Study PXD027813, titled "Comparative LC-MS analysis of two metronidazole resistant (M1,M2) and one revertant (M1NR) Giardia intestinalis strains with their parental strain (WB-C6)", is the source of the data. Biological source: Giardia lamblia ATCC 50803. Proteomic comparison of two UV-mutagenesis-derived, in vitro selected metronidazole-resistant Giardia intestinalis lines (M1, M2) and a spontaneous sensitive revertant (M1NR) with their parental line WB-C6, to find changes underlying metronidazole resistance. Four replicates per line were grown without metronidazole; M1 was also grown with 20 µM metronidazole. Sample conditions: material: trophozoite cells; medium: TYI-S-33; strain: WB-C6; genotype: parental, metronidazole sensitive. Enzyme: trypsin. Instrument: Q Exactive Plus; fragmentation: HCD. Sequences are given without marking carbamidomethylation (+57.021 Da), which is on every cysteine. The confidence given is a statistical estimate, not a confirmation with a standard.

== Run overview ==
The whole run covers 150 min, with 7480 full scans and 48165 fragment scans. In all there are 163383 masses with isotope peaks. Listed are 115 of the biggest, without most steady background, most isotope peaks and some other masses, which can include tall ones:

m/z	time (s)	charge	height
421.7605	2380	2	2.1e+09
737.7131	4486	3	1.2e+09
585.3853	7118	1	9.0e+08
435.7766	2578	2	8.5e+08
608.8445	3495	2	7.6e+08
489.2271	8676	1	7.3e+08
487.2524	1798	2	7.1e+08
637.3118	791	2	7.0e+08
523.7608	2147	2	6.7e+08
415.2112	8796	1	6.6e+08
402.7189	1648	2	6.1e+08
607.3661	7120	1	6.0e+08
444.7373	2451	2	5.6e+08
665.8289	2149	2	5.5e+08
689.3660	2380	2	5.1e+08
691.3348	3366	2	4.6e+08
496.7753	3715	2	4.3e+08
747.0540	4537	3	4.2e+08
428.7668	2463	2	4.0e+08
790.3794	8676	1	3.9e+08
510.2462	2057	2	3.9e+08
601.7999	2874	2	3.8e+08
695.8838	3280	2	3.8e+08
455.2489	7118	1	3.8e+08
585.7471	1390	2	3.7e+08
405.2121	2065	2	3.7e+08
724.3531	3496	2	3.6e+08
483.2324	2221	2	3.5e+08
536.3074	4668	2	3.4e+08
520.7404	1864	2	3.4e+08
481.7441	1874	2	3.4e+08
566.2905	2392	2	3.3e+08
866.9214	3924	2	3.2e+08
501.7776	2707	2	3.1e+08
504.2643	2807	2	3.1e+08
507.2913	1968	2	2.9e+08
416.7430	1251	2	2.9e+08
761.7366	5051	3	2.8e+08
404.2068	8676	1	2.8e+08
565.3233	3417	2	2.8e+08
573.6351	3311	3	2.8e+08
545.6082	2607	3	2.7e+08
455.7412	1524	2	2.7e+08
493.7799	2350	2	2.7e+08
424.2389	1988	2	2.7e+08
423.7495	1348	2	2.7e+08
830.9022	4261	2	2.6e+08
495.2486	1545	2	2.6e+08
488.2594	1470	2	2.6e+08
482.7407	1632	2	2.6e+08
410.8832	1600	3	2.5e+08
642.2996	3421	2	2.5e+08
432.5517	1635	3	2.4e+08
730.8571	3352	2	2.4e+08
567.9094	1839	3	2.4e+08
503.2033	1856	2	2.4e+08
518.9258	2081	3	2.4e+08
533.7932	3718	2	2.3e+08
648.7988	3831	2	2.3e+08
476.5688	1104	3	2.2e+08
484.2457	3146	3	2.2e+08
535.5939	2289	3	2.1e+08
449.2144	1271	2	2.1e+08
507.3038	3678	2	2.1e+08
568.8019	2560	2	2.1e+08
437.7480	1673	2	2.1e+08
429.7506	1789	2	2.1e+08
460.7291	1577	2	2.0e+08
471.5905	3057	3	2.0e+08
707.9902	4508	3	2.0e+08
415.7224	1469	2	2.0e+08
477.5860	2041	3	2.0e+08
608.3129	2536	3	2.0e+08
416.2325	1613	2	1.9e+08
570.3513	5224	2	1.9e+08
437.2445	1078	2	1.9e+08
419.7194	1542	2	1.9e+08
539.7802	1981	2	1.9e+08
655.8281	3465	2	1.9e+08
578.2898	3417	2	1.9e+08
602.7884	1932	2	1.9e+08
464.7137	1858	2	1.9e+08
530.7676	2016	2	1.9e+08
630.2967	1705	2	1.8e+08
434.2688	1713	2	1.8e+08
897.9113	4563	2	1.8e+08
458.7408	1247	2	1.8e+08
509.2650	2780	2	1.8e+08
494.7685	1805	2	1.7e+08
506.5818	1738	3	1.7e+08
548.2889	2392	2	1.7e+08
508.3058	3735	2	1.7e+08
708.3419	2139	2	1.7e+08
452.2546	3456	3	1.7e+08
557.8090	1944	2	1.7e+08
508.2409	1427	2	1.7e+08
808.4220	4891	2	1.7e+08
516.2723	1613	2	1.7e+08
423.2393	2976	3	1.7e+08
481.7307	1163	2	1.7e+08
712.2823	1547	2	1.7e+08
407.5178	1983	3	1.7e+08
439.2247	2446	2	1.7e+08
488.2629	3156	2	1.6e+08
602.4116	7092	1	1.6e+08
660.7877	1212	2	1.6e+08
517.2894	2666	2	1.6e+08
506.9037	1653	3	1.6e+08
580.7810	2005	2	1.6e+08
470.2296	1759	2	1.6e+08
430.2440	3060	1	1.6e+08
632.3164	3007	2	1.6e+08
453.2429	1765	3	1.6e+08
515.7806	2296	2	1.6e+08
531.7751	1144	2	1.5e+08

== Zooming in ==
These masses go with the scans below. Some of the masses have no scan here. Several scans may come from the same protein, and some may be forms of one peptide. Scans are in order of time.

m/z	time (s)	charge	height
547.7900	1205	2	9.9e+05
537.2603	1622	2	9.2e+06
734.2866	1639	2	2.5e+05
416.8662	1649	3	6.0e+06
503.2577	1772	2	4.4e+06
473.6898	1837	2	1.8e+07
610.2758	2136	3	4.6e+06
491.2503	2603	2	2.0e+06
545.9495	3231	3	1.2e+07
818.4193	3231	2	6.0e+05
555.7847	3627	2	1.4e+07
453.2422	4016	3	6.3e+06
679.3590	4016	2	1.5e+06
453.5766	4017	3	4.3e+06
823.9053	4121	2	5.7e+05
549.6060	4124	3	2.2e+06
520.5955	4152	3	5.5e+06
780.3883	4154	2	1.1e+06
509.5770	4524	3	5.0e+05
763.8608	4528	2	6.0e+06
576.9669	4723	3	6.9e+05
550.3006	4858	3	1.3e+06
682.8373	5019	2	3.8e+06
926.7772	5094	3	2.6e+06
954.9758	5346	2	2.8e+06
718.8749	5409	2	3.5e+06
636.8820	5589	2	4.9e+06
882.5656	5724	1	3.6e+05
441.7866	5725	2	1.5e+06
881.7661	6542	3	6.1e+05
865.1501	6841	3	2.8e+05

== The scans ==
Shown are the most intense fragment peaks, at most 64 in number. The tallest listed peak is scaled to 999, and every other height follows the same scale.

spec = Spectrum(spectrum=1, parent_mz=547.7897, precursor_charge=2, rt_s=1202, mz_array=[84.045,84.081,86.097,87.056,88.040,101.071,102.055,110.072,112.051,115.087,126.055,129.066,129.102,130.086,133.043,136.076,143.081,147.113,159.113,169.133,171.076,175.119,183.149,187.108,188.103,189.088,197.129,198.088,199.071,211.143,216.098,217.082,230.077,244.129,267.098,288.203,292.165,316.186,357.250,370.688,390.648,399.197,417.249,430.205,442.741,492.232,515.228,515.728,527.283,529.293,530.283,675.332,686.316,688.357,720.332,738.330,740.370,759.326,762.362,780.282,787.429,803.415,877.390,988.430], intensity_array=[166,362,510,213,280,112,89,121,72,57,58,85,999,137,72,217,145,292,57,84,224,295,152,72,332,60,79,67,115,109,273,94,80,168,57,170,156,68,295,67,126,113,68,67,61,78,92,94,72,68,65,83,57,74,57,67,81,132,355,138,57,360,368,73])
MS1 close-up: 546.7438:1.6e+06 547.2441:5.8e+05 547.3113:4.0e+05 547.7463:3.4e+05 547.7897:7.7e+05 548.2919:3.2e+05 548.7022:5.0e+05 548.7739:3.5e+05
Matched peaks: {"147.113": "y1 +K", "357.250": "y3 +PI", "803.415": "y7", "292.165": "b2 +YK", "738.330": "b6", "129.102": "y1-H2O", "130.086": "y1-NH3", "84.045": "imm E-H2O", "84.081": "imm K-NH3", "86.097": "imm L/I", "88.040": "imm D", "102.055": "imm E", "136.076": "imm Y"}
Sequence: YKTETDPIK
Estimated confidence: 0.35
Source protein: Leucine-rich repeat protein 1 virus receptor protein (GL50803_005795, A8BGG4), if the peptide is right

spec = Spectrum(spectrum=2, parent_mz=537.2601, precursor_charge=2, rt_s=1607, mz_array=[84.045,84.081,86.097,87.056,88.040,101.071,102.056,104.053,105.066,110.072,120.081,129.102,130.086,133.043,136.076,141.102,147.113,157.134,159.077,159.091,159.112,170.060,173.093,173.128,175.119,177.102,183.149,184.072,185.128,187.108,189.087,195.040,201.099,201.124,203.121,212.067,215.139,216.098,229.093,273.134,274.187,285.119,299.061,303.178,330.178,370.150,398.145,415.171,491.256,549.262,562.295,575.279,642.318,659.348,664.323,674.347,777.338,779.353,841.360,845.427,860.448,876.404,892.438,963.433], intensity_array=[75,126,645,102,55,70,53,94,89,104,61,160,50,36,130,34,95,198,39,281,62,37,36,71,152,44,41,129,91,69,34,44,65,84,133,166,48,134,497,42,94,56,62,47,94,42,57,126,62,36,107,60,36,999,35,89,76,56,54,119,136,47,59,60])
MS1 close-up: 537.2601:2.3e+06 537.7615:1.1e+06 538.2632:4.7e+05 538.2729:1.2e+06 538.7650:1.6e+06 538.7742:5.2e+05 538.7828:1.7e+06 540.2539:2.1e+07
Matched peaks: {"175.119": "y1 +R", "303.178": "y2 +Q", "491.256": "y4 +ST", "562.295": "y5 +A", "659.348": "y6 +P", "330.178": "y6²⁺", "845.427": "y7 +W", "229.093": "b2 +NN", "415.171": "b3 +W", "642.318": "y6-NH3", "212.067": "b2-NH3", "398.145": "b3-NH3", "87.056": "a1", "201.099": "a2", "159.077": "internal-AS", "189.087": "internal-ST", "84.045": "imm Q-NH3", "101.071": "imm Q", "159.091": "imm W"}
Sequence: NNWPASTQR
Estimated confidence: 0.99
Source protein: Leucine-rich repeat protein 1 virus receptor protein (GL50803_005795, A8BGG4)

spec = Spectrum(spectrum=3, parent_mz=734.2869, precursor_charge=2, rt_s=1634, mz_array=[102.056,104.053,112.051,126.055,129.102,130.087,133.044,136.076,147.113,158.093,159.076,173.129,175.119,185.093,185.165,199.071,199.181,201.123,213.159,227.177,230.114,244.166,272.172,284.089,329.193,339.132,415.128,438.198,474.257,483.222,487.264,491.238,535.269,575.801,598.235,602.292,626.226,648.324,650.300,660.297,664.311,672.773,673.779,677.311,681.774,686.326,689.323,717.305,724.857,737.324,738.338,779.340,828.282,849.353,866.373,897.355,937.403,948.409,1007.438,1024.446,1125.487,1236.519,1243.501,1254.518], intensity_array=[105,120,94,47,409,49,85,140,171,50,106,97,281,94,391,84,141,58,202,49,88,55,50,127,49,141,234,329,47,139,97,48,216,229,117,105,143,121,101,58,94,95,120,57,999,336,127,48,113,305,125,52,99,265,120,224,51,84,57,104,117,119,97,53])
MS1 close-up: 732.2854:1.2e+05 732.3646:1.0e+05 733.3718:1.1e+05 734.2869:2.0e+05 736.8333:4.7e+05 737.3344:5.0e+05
Matched peaks: no ion series assigned
Sequence: unidentified
A peptide near this m/z would explain some peaks: VIETSASGDSVCNK, 2+, precursor 733.84. Ions: y1 147.113, b2 213.159, y7 779.340, y8 866.373, y9 937.403, y11 1125.487, y12 1254.518

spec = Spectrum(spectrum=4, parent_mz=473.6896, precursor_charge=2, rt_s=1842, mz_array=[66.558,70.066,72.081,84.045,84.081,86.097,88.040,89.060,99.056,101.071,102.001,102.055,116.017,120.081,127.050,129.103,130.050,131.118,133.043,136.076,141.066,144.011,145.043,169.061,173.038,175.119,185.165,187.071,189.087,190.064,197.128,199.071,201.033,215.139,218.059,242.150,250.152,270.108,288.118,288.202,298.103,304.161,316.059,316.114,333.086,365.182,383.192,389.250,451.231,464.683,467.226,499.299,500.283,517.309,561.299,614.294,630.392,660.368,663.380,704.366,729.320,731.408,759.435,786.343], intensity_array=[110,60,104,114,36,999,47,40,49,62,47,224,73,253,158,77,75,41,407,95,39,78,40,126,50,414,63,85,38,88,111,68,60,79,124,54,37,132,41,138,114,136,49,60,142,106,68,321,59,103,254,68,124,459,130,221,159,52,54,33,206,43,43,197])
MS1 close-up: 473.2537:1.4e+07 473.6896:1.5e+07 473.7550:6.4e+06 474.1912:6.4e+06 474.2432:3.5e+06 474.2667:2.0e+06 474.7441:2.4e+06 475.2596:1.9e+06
Matched peaks: {"175.119": "y1 +R", "304.161": "y2 +E", "467.226": "y3 +Y", "614.294": "y4 +F", "729.320": "y5 +D", "786.343": "y6 +G", "218.059": "b2 +CG", "333.086": "b3 +D", "133.043": "a1", "190.064": "a2", "464.683": "prec-H2O²⁺", "84.045": "imm E-H2O", "88.040": "imm D", "102.055": "imm E", "120.081": "imm F", "136.076": "imm Y"}
Sequence: CGDFYER
Estimated confidence: 0.99
Source protein: Leucine-rich repeat protein 1 virus receptor protein (GL50803_005795, A8BGG4)

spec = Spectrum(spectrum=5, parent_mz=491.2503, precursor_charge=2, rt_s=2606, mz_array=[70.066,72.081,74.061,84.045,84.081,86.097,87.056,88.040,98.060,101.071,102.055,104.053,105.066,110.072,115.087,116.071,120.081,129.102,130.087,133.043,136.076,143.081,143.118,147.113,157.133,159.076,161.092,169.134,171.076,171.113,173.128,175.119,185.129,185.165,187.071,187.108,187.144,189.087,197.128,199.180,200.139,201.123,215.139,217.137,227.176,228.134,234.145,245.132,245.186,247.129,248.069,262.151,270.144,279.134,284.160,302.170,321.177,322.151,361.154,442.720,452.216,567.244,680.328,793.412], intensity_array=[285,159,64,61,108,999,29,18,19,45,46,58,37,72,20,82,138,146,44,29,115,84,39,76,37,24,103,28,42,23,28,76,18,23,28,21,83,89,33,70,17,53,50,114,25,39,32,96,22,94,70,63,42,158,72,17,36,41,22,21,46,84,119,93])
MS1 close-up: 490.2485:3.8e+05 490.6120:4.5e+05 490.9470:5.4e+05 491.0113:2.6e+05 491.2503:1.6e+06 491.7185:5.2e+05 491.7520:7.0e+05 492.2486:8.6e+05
Matched peaks: {"147.113": "y1 +K", "234.145": "y2 +S", "321.177": "y3 +S", "452.216": "y4 +M", "567.244": "y5 +D", "680.328": "y6 +I", "793.412": "y7 +L", "189.087": "b2 +ST", "302.170": "b3 +L", "129.102": "y1-H2O", "130.087": "y1-NH3", "171.076": "b2-H2O", "284.160": "b3-H2O", "161.092": "a2", "74.061": "imm T", "84.081": "imm K-NH3", "86.097": "imm L/I", "88.040": "imm D", "104.053": "imm M"}
Sequence: STLIDMSSK
Estimated confidence: 0.99
Source protein: Leucine-rich repeat protein 1 virus receptor protein (GL50803_005795, A8BGG4)

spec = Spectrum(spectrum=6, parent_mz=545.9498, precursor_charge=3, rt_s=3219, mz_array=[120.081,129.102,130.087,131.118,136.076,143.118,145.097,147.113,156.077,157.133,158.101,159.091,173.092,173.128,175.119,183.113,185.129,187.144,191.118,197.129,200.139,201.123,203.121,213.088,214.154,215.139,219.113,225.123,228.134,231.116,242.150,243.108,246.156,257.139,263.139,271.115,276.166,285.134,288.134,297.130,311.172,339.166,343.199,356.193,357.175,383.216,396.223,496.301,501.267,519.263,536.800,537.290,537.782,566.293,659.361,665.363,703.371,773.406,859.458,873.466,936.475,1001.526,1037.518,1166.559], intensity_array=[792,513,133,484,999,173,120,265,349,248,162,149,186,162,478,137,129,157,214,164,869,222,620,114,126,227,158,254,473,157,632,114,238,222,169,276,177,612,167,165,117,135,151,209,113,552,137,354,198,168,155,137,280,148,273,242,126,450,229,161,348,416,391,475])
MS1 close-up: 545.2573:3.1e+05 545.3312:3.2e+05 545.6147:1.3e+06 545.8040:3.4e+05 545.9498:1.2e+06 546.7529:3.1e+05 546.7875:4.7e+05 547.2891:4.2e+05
Matched peaks: {"175.119": "y1 +R", "246.156": "y2 +A", "383.216": "y3 +H", "496.301": "y4 +I", "659.361": "y5 +Y", "773.406": "y6 +N", "936.475": "y7 +Y", "1037.518": "y8 +T", "519.263": "y8²⁺", "1166.559": "y9 +E", "242.150": "b2 +IQ", "356.193": "b3 +N", "225.123": "b2-NH3", "339.166": "b3-NH3", "214.154": "a2", "357.175": "internal-NIE", "136.076": "imm Y"}
Sequence: IQNIETYNYIHAR at M+1
Estimated confidence: 0.99
Source protein: Leucine-rich repeat protein 1 virus receptor protein (GL50803_005795, A8BGG4)

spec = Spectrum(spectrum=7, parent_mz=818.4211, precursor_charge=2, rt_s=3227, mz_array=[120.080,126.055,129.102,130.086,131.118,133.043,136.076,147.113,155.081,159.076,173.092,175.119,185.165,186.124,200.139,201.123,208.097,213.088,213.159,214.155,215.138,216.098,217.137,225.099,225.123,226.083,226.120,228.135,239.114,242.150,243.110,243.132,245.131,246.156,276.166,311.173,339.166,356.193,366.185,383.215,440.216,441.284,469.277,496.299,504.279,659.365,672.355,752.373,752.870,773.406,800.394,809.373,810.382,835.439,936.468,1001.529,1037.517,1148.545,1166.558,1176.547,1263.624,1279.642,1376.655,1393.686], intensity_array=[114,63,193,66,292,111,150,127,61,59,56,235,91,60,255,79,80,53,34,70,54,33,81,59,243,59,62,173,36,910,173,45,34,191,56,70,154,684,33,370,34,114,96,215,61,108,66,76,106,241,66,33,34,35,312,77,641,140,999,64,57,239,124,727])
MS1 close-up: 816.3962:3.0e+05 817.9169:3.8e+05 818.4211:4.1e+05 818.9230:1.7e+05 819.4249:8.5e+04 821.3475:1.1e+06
Matched peaks: {"175.119": "y1 +R", "246.156": "y2 +A", "383.215": "y3 +H", "496.299": "y4 +I", "659.365": "y5 +Y", "773.406": "y6 +N", "936.468": "y7 +Y", "1037.517": "y8 +T", "1166.558": "y9 +E", "1279.642": "y10 +I", "1393.686": "y11 +N", "242.150": "b2 +IQ", "356.193": "b3 +N", "469.277": "b4 +I", "366.185": "y3-NH3", "1148.545": "y9-H2O", "1376.655": "y11-NH3", "752.373": "y12-H2O²⁺", "752.870": "y12-NH3²⁺", "225.123": "b2-NH3", "339.166": "b3-NH3", "214.155": "a2", "441.284": "a4", "200.139": "internal-NI-CO", "215.138": "internal-IE-CO", "228.135": "internal-NI", "243.110": "internal-QN", "243.132": "internal-IE", "136.076": "imm Y"}
Sequence: IQNIETYNYIHAR at M+1
Estimated confidence: 0.99
Source protein: Leucine-rich repeat protein 1 virus receptor protein (GL50803_005795, A8BGG4)

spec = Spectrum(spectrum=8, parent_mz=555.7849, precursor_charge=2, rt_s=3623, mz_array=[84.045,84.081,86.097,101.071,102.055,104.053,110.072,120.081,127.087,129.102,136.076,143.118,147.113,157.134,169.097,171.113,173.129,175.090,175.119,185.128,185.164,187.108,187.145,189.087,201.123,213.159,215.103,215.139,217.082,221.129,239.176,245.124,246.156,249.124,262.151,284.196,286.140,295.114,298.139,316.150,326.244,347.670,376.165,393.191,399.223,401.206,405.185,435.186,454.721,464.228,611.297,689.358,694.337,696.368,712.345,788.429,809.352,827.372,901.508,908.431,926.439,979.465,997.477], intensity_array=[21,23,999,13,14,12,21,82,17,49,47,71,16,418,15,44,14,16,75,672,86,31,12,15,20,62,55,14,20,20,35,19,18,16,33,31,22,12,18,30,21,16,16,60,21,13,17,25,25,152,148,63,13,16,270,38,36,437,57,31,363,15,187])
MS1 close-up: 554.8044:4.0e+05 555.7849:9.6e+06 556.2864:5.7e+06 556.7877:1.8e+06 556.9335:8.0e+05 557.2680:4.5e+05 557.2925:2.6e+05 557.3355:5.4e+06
Matched peaks: {"175.119": "y1 +R", "262.151": "y2 +S", "393.191": "y3 +M", "464.228": "y4 +A", "611.297": "y5 +F", "712.345": "y6 +T", "827.372": "y7 +D", "926.439": "y8 +V", "997.477": "y9 +A", "185.128": "b2 +IA", "284.196": "b3 +V", "399.223": "b4 +D", "245.124": "y2-NH3", "376.165": "y3-NH3", "694.337": "y6-H2O", "347.670": "y6-H2O²⁺", "405.185": "y7-H2O²⁺", "908.431": "y8-H2O", "454.721": "y8-H2O²⁺", "979.465": "y9-H2O", "157.134": "a2", "143.118": "internal-AV-CO", "171.113": "internal-AV", "187.108": "internal-VD-CO", "189.087": "internal-DT-CO", "215.103": "internal-VD", "217.082": "internal-DT", "221.129": "internal-TF-CO", "249.124": "internal-TF", "286.140": "internal-AVD", "298.139": "internal-VDT-H2O", "316.150": "internal-VDT", "435.186": "internal-DTFA", "86.097": "imm L/I", "104.053": "imm M", "120.081": "imm F"}
Sequence: IAVDTFAMSR
Estimated confidence: 0.99
Source protein: Leucine-rich repeat protein 1 virus receptor protein (GL50803_005795, A8BGG4)

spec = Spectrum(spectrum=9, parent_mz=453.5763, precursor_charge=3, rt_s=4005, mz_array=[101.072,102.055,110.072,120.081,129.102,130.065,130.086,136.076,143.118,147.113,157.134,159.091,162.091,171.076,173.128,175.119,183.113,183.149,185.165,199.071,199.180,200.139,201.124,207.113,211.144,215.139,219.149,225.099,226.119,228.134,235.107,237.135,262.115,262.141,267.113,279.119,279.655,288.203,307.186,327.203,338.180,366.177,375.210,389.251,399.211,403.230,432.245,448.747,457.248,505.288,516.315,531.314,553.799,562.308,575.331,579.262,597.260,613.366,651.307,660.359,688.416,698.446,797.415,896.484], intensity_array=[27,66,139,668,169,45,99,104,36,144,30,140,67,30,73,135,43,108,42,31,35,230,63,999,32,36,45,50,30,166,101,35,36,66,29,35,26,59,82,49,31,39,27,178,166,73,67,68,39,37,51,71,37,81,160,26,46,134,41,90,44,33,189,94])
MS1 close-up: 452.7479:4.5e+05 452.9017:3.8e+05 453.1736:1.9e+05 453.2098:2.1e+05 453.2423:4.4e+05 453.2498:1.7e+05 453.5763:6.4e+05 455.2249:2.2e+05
Matched peaks: {"147.113": "y1 +K", "262.141": "y2 +D", "432.245": "y4 +GL", "531.314": "y5 +V", "660.359": "y6 +E", "797.415": "y7 +H", "399.211": "y7²⁺", "896.484": "y8 +V", "448.747": "y8²⁺", "505.288": "y9²⁺ +L", "562.308": "y10²⁺ +N", "375.210": "y10³⁺", "235.107": "b2 +SF", "129.102": "y1-H2O", "130.086": "y1-NH3", "553.799": "y10-NH3²⁺", "207.113": "a2", "200.139": "internal-NL-CO", "228.134": "internal-NL", "237.135": "internal-VH", "327.203": "internal-NLV", "366.177": "internal-VHE", "102.055": "imm E", "110.072": "imm H", "120.081": "imm F"}
Sequence: SFNLVHEVGLDK at M+1
Estimated confidence: 0.99
Source protein: Leucine-rich repeat protein 1 virus receptor protein (GL50803_005795, A8BGG4)

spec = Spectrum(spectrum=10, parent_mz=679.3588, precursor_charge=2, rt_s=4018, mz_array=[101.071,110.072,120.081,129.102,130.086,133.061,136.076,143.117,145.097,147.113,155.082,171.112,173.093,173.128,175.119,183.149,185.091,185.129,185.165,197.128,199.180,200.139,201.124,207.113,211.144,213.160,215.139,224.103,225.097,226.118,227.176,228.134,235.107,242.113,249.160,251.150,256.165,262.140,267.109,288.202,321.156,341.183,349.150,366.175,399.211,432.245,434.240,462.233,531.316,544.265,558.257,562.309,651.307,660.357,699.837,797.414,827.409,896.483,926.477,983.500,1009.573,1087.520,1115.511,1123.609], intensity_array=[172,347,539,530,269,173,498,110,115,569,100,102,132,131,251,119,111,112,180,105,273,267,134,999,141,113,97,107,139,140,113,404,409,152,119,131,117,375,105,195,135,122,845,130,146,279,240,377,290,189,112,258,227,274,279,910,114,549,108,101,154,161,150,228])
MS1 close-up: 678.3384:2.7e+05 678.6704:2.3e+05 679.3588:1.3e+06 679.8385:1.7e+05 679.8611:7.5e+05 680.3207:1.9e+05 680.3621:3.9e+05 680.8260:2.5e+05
Matched peaks: {"147.113": "y1 +K", "262.140": "y2 +D", "432.245": "y4 +GL", "531.316": "y5 +V", "660.357": "y6 +E", "797.414": "y7 +H", "399.211": "y7²⁺", "896.483": "y8 +V", "1009.573": "y9 +L", "1123.609": "y10 +N", "562.309": "y10²⁺", "235.107": "b2 +SF", "349.150": "b3 +N", "462.233": "b4 +L", "827.409": "b7 +VHE", "926.477": "b8 +V", "983.500": "b9 +G", "129.102": "y1-H2O", "130.086": "y1-NH3", "207.113": "a2", "321.156": "a3", "434.240": "a4", "143.117": "internal-GL-CO", "171.112": "internal-GL", "185.165": "internal-LV-CO", "200.139": "internal-NL-CO", "213.160": "internal-LV", "228.134": "internal-NL", "267.109": "internal-HE", "366.175": "internal-VHE", "110.072": "imm H", "120.081": "imm F"}
Sequence: SFNLVHEVGLDK
Estimated confidence: 0.99
Source protein: Leucine-rich repeat protein 1 virus receptor protein (GL50803_005795, A8BGG4)

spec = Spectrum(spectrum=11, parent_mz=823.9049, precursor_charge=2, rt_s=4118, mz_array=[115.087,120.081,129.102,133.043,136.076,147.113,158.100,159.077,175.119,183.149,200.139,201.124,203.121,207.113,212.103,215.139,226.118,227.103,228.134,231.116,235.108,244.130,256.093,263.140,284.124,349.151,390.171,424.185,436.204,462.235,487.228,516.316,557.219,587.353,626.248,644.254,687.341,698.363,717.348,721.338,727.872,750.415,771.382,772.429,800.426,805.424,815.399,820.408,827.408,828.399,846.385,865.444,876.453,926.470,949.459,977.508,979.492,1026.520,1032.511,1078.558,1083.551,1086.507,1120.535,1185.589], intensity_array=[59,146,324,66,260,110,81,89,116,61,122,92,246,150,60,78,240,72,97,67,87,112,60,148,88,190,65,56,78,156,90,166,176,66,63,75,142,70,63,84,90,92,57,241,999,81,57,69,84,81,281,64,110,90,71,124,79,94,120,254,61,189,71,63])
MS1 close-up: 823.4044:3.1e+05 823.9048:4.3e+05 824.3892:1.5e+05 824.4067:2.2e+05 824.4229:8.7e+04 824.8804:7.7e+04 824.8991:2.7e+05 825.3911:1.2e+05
Against scan 10, the neutral mass is about 289.09 Da heavier. The peaks in common include scan 10's b2, b3, b4, b7 and b8. Shifted by that mass: that scan's y1 to 436.204 (y4 here), y4 to 721.338 (y7 here), y5 to 820.408 (y8 here), y6 to 949.459 (y9 here), y7 to 1086.507 (y10 here).
Matched peaks: {"436.204": "y4", "721.338": "y7 +GLD", "820.408": "y8 +V", "949.459": "y9 +E", "1086.507": "y10 +H", "1185.589": "y11 +V", "235.108": "b2 +SF", "349.151": "b3 +N", "462.235": "b4 +L", "698.363": "b6 +VH", "827.408": "b7 +E", "926.470": "b8 +V", "727.872": "b13²⁺", "771.382": "b14²⁺ +S", "1078.558": "b10-H2O", "207.113": "a2", "815.399": "prec-NH3²⁺", "120.081": "imm F"}
Sequence: SFNLVHEVGLDKDSS
Estimated confidence: 0.99
Source protein: Leucine-rich repeat protein 1 virus receptor protein (GL50803_005795, A8BGG4)

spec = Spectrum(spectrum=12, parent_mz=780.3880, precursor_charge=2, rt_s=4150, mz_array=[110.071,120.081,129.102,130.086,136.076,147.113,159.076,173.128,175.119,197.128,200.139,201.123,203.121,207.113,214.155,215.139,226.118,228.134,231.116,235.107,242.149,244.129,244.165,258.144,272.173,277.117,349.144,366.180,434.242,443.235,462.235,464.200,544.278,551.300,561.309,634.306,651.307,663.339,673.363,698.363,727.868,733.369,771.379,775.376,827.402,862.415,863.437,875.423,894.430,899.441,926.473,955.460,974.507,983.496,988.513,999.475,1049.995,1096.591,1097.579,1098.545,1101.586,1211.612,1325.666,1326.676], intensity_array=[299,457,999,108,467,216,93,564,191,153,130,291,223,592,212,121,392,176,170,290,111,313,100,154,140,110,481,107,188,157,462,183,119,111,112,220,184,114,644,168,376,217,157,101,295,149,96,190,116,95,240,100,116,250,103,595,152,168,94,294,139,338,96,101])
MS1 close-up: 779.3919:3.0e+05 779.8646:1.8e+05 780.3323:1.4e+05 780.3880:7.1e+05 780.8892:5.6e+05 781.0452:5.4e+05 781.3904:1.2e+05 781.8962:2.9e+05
Against scan 11, the neutral mass is about 87.03 Da lighter. The peaks in common include that scan's b2, b4, b6, b7, b8 and b13²⁺. Shifted by that mass: scan 11's y7 to 634.306 (y6 here), y8 to 733.369 (y7 here), y9 to 862.415 (y8 here), y10 to 999.475 (y9 here), y11 to 1098.545 (y10 here).
Matched peaks: {"464.200": "y4", "634.306": "y6 +GL", "733.369": "y7 +V", "862.415": "y8 +E", "999.475": "y9 +H", "1098.545": "y10 +V", "1325.666": "y12 +NL", "663.339": "y12²⁺", "235.107": "b2 +SF", "462.235": "b4 +NL", "561.309": "b5 +V", "698.363": "b6 +H", "827.402": "b7 +E", "926.473": "b8 +V", "983.496": "b9 +G", "1211.612": "b11 +LD", "727.868": "b13²⁺ +KD", "544.278": "b5-NH3", "207.113": "a2", "434.242": "a4", "771.379": "prec-H2O²⁺", "200.139": "internal-NL-CO", "228.134": "internal-NL", "244.129": "internal-DK", "366.180": "internal-VHE", "110.071": "imm H", "120.081": "imm F", "1326.676": "y12+i"}
Sequence: SFNLVHEVGLDKDS
Estimated confidence: 0.99
Source protein: Leucine-rich repeat protein 1 virus receptor protein (GL50803_005795, A8BGG4)

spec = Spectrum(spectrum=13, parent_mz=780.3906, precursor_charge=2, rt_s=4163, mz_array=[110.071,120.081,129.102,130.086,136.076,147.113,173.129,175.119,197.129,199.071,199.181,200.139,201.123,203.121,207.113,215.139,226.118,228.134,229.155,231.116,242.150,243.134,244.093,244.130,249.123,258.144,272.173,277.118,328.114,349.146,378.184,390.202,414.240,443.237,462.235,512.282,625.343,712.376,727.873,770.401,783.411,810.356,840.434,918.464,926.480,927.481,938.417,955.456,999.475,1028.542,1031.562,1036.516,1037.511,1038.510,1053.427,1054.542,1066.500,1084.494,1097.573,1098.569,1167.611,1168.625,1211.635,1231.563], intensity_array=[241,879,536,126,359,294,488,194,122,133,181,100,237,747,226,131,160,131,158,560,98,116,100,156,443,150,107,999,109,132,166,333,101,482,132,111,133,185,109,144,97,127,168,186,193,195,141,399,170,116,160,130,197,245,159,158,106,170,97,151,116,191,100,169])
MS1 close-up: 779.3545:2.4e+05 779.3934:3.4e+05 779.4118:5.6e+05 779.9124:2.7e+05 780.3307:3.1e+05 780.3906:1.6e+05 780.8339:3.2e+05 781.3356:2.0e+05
Same neutral mass and time as scan 12, whose b4, b8, b11, b13²⁺, y9 and y10 recur. So this is probably the same peptide, although on its own this scan gives no match.
Matched peaks: no ion series assigned
Sequence: none found

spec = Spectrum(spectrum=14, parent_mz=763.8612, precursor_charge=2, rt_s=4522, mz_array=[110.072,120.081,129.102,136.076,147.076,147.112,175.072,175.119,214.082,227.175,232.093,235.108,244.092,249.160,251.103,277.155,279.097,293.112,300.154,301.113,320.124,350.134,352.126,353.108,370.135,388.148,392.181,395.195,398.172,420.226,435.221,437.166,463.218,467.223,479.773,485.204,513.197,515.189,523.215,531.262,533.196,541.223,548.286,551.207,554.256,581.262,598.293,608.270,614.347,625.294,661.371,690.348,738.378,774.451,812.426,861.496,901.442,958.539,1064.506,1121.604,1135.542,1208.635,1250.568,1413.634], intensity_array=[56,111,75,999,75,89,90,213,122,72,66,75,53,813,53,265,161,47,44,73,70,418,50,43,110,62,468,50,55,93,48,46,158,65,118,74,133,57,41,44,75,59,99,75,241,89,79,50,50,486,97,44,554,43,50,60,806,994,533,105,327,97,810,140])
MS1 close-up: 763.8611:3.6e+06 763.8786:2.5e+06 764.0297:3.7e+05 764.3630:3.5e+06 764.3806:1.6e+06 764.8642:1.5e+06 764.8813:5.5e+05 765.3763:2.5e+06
Matched peaks: {"175.119": "y1 +R", "467.223": "y3 +YE", "554.256": "y4 +S", "625.294": "y5 +A", "738.378": "y6 +L", "901.442": "y7 +Y", "1064.506": "y8 +Y", "1135.542": "y9 +A", "1250.568": "y10 +D", "1413.634": "y11 +Y", "277.155": "b2 +IY", "392.181": "b3 +D", "463.218": "b4 +A", "608.270": "b5-H2O", "249.160": "a2", "435.221": "a4", "235.108": "internal-AY", "251.103": "internal-SY", "279.097": "internal-YD", "293.112": "internal-YE", "350.134": "internal-YDA", "398.172": "internal-AYY", "513.197": "internal-YDAY", "136.076": "imm Y"}
Sequence: IYDAYYLASYER
Estimated confidence: 0.99
Source protein: Leucine-rich repeat protein 1 virus receptor protein (GL50803_005795, A8BGG4)

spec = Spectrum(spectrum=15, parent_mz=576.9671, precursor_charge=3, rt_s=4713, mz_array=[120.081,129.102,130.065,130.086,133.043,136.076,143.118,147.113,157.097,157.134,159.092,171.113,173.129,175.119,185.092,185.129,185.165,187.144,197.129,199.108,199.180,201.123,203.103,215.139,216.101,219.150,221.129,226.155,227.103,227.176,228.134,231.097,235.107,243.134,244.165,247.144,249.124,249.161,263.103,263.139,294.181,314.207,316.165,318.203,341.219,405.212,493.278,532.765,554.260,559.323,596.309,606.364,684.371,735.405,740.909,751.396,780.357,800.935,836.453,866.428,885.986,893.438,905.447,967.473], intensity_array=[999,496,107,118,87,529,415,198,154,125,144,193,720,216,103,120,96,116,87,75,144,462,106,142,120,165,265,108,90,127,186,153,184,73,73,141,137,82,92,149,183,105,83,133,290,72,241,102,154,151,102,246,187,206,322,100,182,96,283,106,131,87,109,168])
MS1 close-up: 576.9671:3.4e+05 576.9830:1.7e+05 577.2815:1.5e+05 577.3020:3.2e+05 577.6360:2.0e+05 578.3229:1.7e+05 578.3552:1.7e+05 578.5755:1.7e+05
Matched peaks: {"147.113": "y1 +K", "294.181": "y2 +F", "493.278": "y4 +AQ", "247.144": "y4²⁺", "606.364": "y5 +I", "735.405": "y6 +E", "836.453": "y7 +T", "263.103": "b2 +FD", "554.260": "b4 +KY", "780.357": "b6 +PE", "893.438": "b7 +I", "129.102": "y1-H2O", "130.086": "y1-NH3", "405.212": "y3-NH3", "235.107": "a2", "120.081": "imm F", "136.076": "imm Y"}
Sequence: FDKYPEITEIAQFK
Estimated confidence: 0.99
Source protein: Leucine-rich repeat protein 1 virus receptor protein (GL50803_005795, A8BGG4)

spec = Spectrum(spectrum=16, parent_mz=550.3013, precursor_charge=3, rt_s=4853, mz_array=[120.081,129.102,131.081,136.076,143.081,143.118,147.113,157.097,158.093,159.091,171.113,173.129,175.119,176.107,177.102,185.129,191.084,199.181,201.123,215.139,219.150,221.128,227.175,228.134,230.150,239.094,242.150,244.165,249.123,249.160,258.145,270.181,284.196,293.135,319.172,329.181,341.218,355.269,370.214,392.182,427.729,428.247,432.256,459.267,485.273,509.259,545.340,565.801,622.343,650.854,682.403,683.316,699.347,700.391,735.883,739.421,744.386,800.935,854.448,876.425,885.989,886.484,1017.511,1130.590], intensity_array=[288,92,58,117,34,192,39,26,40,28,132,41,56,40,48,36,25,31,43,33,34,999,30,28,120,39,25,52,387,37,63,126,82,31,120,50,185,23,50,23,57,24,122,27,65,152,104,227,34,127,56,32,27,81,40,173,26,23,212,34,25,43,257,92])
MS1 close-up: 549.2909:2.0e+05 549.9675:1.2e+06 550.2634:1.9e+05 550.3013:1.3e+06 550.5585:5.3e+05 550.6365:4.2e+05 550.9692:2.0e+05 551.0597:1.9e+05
Matched peaks: {"175.119": "y1 +R", "319.172": "y3 +SG", "432.256": "y4 +I", "545.340": "y5 +L", "682.403": "y6 +H", "739.421": "y7 +G", "370.214": "y7²⁺", "854.448": "y8 +D", "427.729": "y8²⁺", "1017.511": "y9 +Y", "509.259": "y9²⁺", "1130.590": "y10 +L", "565.801": "y10²⁺", "622.343": "y11²⁺ +I", "650.854": "y12²⁺ +G", "700.391": "y13²⁺ +V", "249.123": "b2 +TF", "158.093": "y1-NH3", "221.128": "a2", "129.102": "internal-VG-CO", "143.118": "internal-GI-CO", "157.097": "internal-VG", "171.113": "internal-GI", "173.129": "internal-IS-CO", "199.181": "internal-IL-CO", "201.123": "internal-IS", "227.175": "internal-IL", "258.145": "internal-ISG", "270.181": "internal-VGI", "284.196": "internal-GIL", "392.182": "internal-LYD", "120.081": "imm F", "136.076": "imm Y"}
Sequence: TFVGILYDGHLISGR at M+1
Estimated confidence: 0.99
Source protein: Leucine-rich repeat protein 1 virus receptor protein (GL50803_005795, A8BGG4)

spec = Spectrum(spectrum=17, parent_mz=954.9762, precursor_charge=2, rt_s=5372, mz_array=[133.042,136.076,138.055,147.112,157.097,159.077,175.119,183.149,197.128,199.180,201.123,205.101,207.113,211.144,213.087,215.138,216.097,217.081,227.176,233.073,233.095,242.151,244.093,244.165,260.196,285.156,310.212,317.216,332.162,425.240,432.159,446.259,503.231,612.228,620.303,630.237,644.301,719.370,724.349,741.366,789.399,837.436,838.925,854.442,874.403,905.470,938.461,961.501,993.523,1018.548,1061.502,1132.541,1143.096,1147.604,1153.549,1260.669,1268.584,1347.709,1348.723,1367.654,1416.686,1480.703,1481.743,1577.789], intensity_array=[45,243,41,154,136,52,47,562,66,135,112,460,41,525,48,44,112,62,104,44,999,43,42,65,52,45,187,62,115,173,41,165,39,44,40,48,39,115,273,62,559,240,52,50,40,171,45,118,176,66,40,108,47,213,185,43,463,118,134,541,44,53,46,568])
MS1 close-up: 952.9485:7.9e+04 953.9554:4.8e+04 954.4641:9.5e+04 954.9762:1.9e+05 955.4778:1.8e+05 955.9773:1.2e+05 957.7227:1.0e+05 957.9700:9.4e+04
Matched peaks: no ion series assigned
Sequence: unidentified

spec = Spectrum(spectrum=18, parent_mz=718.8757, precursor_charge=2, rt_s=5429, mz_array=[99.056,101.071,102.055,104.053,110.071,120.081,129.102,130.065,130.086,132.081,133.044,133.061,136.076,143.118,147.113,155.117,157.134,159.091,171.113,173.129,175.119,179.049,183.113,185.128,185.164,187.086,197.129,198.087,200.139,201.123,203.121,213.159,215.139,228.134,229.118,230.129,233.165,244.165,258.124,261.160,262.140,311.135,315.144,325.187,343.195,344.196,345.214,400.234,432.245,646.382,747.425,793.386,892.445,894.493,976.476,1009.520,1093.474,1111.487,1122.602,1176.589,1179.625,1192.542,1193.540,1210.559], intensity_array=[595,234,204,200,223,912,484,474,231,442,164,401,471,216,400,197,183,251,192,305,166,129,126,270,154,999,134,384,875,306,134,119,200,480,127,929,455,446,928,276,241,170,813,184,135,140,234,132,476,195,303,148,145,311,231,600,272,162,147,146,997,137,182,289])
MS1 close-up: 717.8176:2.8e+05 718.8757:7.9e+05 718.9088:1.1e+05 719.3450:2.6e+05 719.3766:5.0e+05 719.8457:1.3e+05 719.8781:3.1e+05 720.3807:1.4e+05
Matched peaks: {"147.113": "y1 +K", "244.165": "y2 +P", "345.214": "y3 +T", "432.245": "y4 +S", "646.382": "y6 +TI", "747.425": "y7 +T", "894.493": "y8 +F", "1009.520": "y9 +D", "1122.602": "y10 +L", "1179.625": "y11 +G", "258.124": "b2 +AW", "315.144": "b3 +G", "129.102": "y1-H2O", "130.086": "y1-NH3", "230.129": "a2", "120.081": "imm F", "159.091": "imm W"}
Sequence: AWGLDFTTISTPK
Estimated confidence: 0.99
Source protein: Leucine-rich repeat protein 1 virus receptor protein (GL50803_005795, A8BGG4)

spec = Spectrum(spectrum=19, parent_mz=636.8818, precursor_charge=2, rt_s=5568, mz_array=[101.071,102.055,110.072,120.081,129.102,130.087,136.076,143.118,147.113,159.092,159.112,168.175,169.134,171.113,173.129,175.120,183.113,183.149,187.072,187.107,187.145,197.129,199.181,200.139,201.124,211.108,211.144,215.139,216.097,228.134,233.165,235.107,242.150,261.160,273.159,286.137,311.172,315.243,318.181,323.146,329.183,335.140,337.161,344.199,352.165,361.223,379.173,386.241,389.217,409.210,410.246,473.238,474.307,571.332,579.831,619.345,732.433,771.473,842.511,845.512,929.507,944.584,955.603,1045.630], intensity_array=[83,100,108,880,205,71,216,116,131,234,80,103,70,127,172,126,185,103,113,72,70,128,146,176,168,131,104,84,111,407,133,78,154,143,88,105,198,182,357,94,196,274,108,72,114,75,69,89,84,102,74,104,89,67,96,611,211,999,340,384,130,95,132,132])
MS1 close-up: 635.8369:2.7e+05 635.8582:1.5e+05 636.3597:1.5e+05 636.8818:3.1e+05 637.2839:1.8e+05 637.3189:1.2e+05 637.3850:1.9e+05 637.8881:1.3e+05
Matched peaks: {"147.113": "y1 +K", "409.210": "y3 +FD", "619.345": "y5 +PL", "732.433": "y6 +L", "845.512": "y7 +I", "944.584": "y8 +V", "1045.630": "y9 +T", "228.134": "b2 +LN", "329.183": "b3 +T", "129.102": "y1-H2O", "130.087": "y1-NH3", "571.332": "y10-H2O²⁺", "211.108": "b2-NH3", "311.172": "b3-H2O", "200.139": "a2", "473.238": "internal-PLFD", "120.081": "imm F"}
Sequence: LNTVILPLFDK
Estimated confidence: 0.99
Source protein: Leucine-rich repeat protein 1 virus receptor protein (GL50803_005795, A8BGG4)

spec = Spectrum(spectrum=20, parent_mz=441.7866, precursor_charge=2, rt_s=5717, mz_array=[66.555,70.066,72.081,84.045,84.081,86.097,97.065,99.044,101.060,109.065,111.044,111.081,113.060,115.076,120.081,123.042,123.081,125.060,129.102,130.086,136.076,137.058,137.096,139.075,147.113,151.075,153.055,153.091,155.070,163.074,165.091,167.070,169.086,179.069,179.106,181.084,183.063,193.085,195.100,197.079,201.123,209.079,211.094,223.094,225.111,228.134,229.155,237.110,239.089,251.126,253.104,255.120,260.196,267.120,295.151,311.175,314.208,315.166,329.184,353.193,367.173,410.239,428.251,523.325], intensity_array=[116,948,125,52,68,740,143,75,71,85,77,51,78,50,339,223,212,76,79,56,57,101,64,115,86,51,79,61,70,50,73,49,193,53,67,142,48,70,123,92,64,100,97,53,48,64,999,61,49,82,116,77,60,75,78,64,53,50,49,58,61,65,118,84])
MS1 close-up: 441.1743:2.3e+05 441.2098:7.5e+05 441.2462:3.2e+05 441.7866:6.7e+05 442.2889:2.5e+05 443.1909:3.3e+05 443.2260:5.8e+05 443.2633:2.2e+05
Compared with scan 19, this peptide measures about 390.19 Da lighter. Recurring here: that scan's b2 and b3. Moved by the same mass: that scan's y5 to 229.155 (y2 here).
Matched peaks: {"229.155": "y2 +PL", "228.134": "b2 +LN", "329.184": "b3 +T", "428.251": "b4 +V", "311.175": "b3-H2O", "410.239": "b4-H2O", "523.325": "b5-H2O", "201.123": "internal-TV", "314.208": "internal-TVI", "315.166": "internal-NTV", "70.066": "imm P", "72.081": "imm V", "86.097": "imm L/I"}
Sequence: LNTVILPL
Estimated confidence: 0.90
Source protein: Leucine-rich repeat protein 1 virus receptor protein (GL50803_005795, A8BGG4)

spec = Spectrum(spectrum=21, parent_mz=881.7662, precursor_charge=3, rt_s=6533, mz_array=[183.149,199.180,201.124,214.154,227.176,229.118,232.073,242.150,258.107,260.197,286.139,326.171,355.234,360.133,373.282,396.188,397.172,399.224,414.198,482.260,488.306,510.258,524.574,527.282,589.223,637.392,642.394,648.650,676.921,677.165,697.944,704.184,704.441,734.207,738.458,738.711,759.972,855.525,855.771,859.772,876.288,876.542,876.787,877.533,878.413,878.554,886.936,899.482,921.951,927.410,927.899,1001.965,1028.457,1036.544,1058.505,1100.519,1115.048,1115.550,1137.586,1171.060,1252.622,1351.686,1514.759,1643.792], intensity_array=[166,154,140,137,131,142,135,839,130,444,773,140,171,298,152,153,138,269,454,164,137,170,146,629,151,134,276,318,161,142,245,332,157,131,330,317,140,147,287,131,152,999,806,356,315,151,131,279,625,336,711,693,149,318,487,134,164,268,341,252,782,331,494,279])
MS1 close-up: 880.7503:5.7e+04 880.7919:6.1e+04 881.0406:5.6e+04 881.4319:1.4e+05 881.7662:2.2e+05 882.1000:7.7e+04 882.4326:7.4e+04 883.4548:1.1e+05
Matched peaks: {"260.197": "y2 +LK", "373.282": "y3 +I", "488.306": "y4 +D", "899.482": "y7 +TFY", "1036.544": "y8 +H", "1137.586": "y9 +T", "1252.622": "y10 +D", "1351.686": "y11 +V", "1514.759": "y12 +Y", "1643.792": "y13 +E", "921.951": "y15²⁺ +AQ", "1001.965": "y16²⁺ +C", "1058.505": "y17²⁺ +L", "1115.048": "y18²⁺ +L", "286.139": "b3 +GDI", "414.198": "b4 +Q", "527.282": "b5 +L", "396.188": "b4-H2O", "397.172": "b4-NH3", "510.258": "b5-NH3", "199.180": "internal-LL-CO", "201.124": "internal-DI-CO", "214.154": "internal-IQ-CO", "227.176": "internal-LL", "229.118": "internal-DI", "232.073": "internal-CA", "242.150": "internal-IQ", "258.107": "internal-QE", "355.234": "internal-IQL", "360.133": "internal-CAQ", "1115.550": "y18²⁺+i"}
Sequence: GDIQLLCAQEYVDTHTFYDILK at M+1
Estimated confidence: 0.99
Source protein: Leucine-rich repeat protein 1 virus receptor protein (GL50803_005795, A8BGG4)

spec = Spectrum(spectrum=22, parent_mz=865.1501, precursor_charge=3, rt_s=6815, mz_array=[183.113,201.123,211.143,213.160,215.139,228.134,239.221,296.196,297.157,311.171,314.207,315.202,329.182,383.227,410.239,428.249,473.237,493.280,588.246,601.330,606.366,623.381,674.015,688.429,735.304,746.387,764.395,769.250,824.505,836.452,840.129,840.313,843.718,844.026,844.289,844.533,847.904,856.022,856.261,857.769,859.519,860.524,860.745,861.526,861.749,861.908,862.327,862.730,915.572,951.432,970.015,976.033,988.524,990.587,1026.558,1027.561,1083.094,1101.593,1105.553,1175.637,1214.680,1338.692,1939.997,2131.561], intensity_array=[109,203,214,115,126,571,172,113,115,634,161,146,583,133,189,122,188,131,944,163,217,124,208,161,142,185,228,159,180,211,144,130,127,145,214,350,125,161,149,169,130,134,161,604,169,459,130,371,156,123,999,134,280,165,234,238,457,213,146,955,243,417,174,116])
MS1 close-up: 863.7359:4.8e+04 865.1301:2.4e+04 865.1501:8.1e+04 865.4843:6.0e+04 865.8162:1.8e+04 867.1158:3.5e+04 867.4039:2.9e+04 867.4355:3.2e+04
Matched peaks: {"493.280": "y4", "606.366": "y5 +I", "836.452": "y7 +TE", "1175.637": "y10 +PEI", "1338.692": "y11 +Y", "970.015": "y16²⁺", "1026.558": "y17²⁺ +L", "1083.094": "y18²⁺ +I", "228.134": "b2 +LN", "329.182": "b3 +T", "428.249": "b4 +V", "311.171": "b3-H2O", "410.239": "b4-H2O", "1214.680": "b21-H2O²⁺", "296.196": "internal-TVI-H2O", "314.207": "internal-TVI", "473.237": "internal-PLFD", "764.395": "internal-PLFDKY"}
Sequence: LNTVILPLFDKYPEITEIAQFK at M+1
Estimated confidence: 0.90
Source protein: Leucine-rich repeat protein 1 virus receptor protein (GL50803_005795, A8BGG4)

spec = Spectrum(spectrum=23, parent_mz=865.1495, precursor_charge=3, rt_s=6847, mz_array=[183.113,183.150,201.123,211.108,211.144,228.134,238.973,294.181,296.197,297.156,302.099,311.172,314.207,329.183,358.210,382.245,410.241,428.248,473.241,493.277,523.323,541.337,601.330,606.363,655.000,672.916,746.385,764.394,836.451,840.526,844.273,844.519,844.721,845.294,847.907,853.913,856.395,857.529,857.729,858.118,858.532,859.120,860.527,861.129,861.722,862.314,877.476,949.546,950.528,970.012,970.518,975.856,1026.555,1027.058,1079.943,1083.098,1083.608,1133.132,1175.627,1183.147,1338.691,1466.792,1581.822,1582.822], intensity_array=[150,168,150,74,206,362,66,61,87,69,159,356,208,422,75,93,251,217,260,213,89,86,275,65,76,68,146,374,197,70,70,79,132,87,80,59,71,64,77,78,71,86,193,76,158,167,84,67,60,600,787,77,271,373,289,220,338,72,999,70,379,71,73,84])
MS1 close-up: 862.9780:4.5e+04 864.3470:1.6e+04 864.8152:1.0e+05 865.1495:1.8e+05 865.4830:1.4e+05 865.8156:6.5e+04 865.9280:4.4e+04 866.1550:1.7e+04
Matched peaks: {"294.181": "y2 +FK", "493.277": "y4 +AQ", "606.363": "y5 +I", "836.451": "y7 +TE", "949.546": "y8 +I", "1175.627": "y10 +PE", "1338.691": "y11 +Y", "1466.792": "y12 +K", "1581.822": "y13 +D", "970.012": "y16²⁺ +PLF", "1026.555": "y17²⁺ +L", "1083.098": "y18²⁺ +I", "1183.147": "y20²⁺ +TV", "228.134": "b2 +LN", "329.183": "b3 +T", "428.248": "b4 +V", "541.337": "b5 +I", "211.108": "b2-NH3", "311.172": "b3-H2O", "410.241": "b4-H2O", "523.323": "b5-H2O", "183.113": "internal-TV-H2O", "183.150": "internal-LP-CO", "201.123": "internal-TV", "211.144": "internal-LP", "296.197": "internal-TVI-H2O", "314.207": "internal-TVI", "358.210": "internal-PLF", "473.241": "internal-PLFD", "601.330": "internal-PLFDK", "764.394": "internal-PLFDKY", "970.518": "y16²⁺+i", "1027.058": "y17²⁺+i", "1083.608": "y18²⁺+i", "1582.822": "y13+i"}
Sequence: LNTVILPLFDKYPEITEIAQFK at M+1
Estimated confidence: 0.99
Source protein: Leucine-rich repeat protein 1 virus receptor protein (GL50803_005795, A8BGG4)

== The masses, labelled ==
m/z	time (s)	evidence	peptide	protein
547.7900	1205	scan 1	YKTETDPIK (only a guess)	Leucine-rich repeat protein 1 virus receptor protein (A8BGG4), if the peptide is right
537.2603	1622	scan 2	NNWPASTQR	Leucine-rich repeat protein 1 virus receptor protein (A8BGG4)
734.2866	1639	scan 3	unassigned	-
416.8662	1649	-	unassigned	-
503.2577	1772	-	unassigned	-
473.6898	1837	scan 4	CGDFYER	Leucine-rich repeat protein 1 virus receptor protein (A8BGG4)
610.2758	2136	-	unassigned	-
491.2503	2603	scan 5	STLIDMSSK	Leucine-rich repeat protein 1 virus receptor protein (A8BGG4)
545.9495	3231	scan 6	IQNIETYNYIHAR at M+1	Leucine-rich repeat protein 1 virus receptor protein (A8BGG4)
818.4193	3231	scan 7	IQNIETYNYIHAR at M+1	Leucine-rich repeat protein 1 virus receptor protein (A8BGG4)
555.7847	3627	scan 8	IAVDTFAMSR	Leucine-rich repeat protein 1 virus receptor protein (A8BGG4)
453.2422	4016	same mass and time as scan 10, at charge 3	SFNLVHEVGLDK	Leucine-rich repeat protein 1 virus receptor protein (A8BGG4)
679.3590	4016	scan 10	SFNLVHEVGLDK	Leucine-rich repeat protein 1 virus receptor protein (A8BGG4)
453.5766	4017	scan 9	SFNLVHEVGLDK at M+1	Leucine-rich repeat protein 1 virus receptor protein (A8BGG4)
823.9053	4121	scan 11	SFNLVHEVGLDKDSS	Leucine-rich repeat protein 1 virus receptor protein (A8BGG4)
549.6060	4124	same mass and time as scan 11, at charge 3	SFNLVHEVGLDKDSS	Leucine-rich repeat protein 1 virus receptor protein (A8BGG4)
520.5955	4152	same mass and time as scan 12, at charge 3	SFNLVHEVGLDKDS	Leucine-rich repeat protein 1 virus receptor protein (A8BGG4)
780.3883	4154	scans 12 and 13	SFNLVHEVGLDKDS	Leucine-rich repeat protein 1 virus receptor protein (A8BGG4)
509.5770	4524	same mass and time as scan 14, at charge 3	IYDAYYLASYER	Leucine-rich repeat protein 1 virus receptor protein (A8BGG4)
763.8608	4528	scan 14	IYDAYYLASYER	Leucine-rich repeat protein 1 virus receptor protein (A8BGG4)
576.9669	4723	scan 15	FDKYPEITEIAQFK	Leucine-rich repeat protein 1 virus receptor protein (A8BGG4)
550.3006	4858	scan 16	TFVGILYDGHLISGR at M+1	Leucine-rich repeat protein 1 virus receptor protein (A8BGG4)
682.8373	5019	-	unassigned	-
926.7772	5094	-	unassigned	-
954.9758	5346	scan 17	unassigned	-
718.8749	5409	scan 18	AWGLDFTTISTPK	Leucine-rich repeat protein 1 virus receptor protein (A8BGG4)
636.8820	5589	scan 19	LNTVILPLFDK	Leucine-rich repeat protein 1 virus receptor protein (A8BGG4)
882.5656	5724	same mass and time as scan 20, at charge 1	LNTVILPL	Leucine-rich repeat protein 1 virus receptor protein (A8BGG4)
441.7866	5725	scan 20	LNTVILPL	Leucine-rich repeat protein 1 virus receptor protein (A8BGG4)
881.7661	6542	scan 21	GDIQLLCAQEYVDTHTFYDILK at M+1	Leucine-rich repeat protein 1 virus receptor protein (A8BGG4)
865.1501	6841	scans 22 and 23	LNTVILPLFDKYPEITEIAQFK at M+1	Leucine-rich repeat protein 1 virus receptor protein (A8BGG4)

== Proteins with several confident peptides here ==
- Scans 2, 4, 5, 6, 7, 8, 9, 10, 11, 12, 14, 15, 16, 18, 19, 20, 21, 22 and 23: 16 peptides of Leucine-rich repeat protein 1 virus receptor protein (GL50803_005795, A8BGG4). These scans cover residues 42-50, 176-188, 253-261, 351-362, 404-416, 446-475, 554-592 and 618-639 of its 749 residues. Scan 1 may belong here too.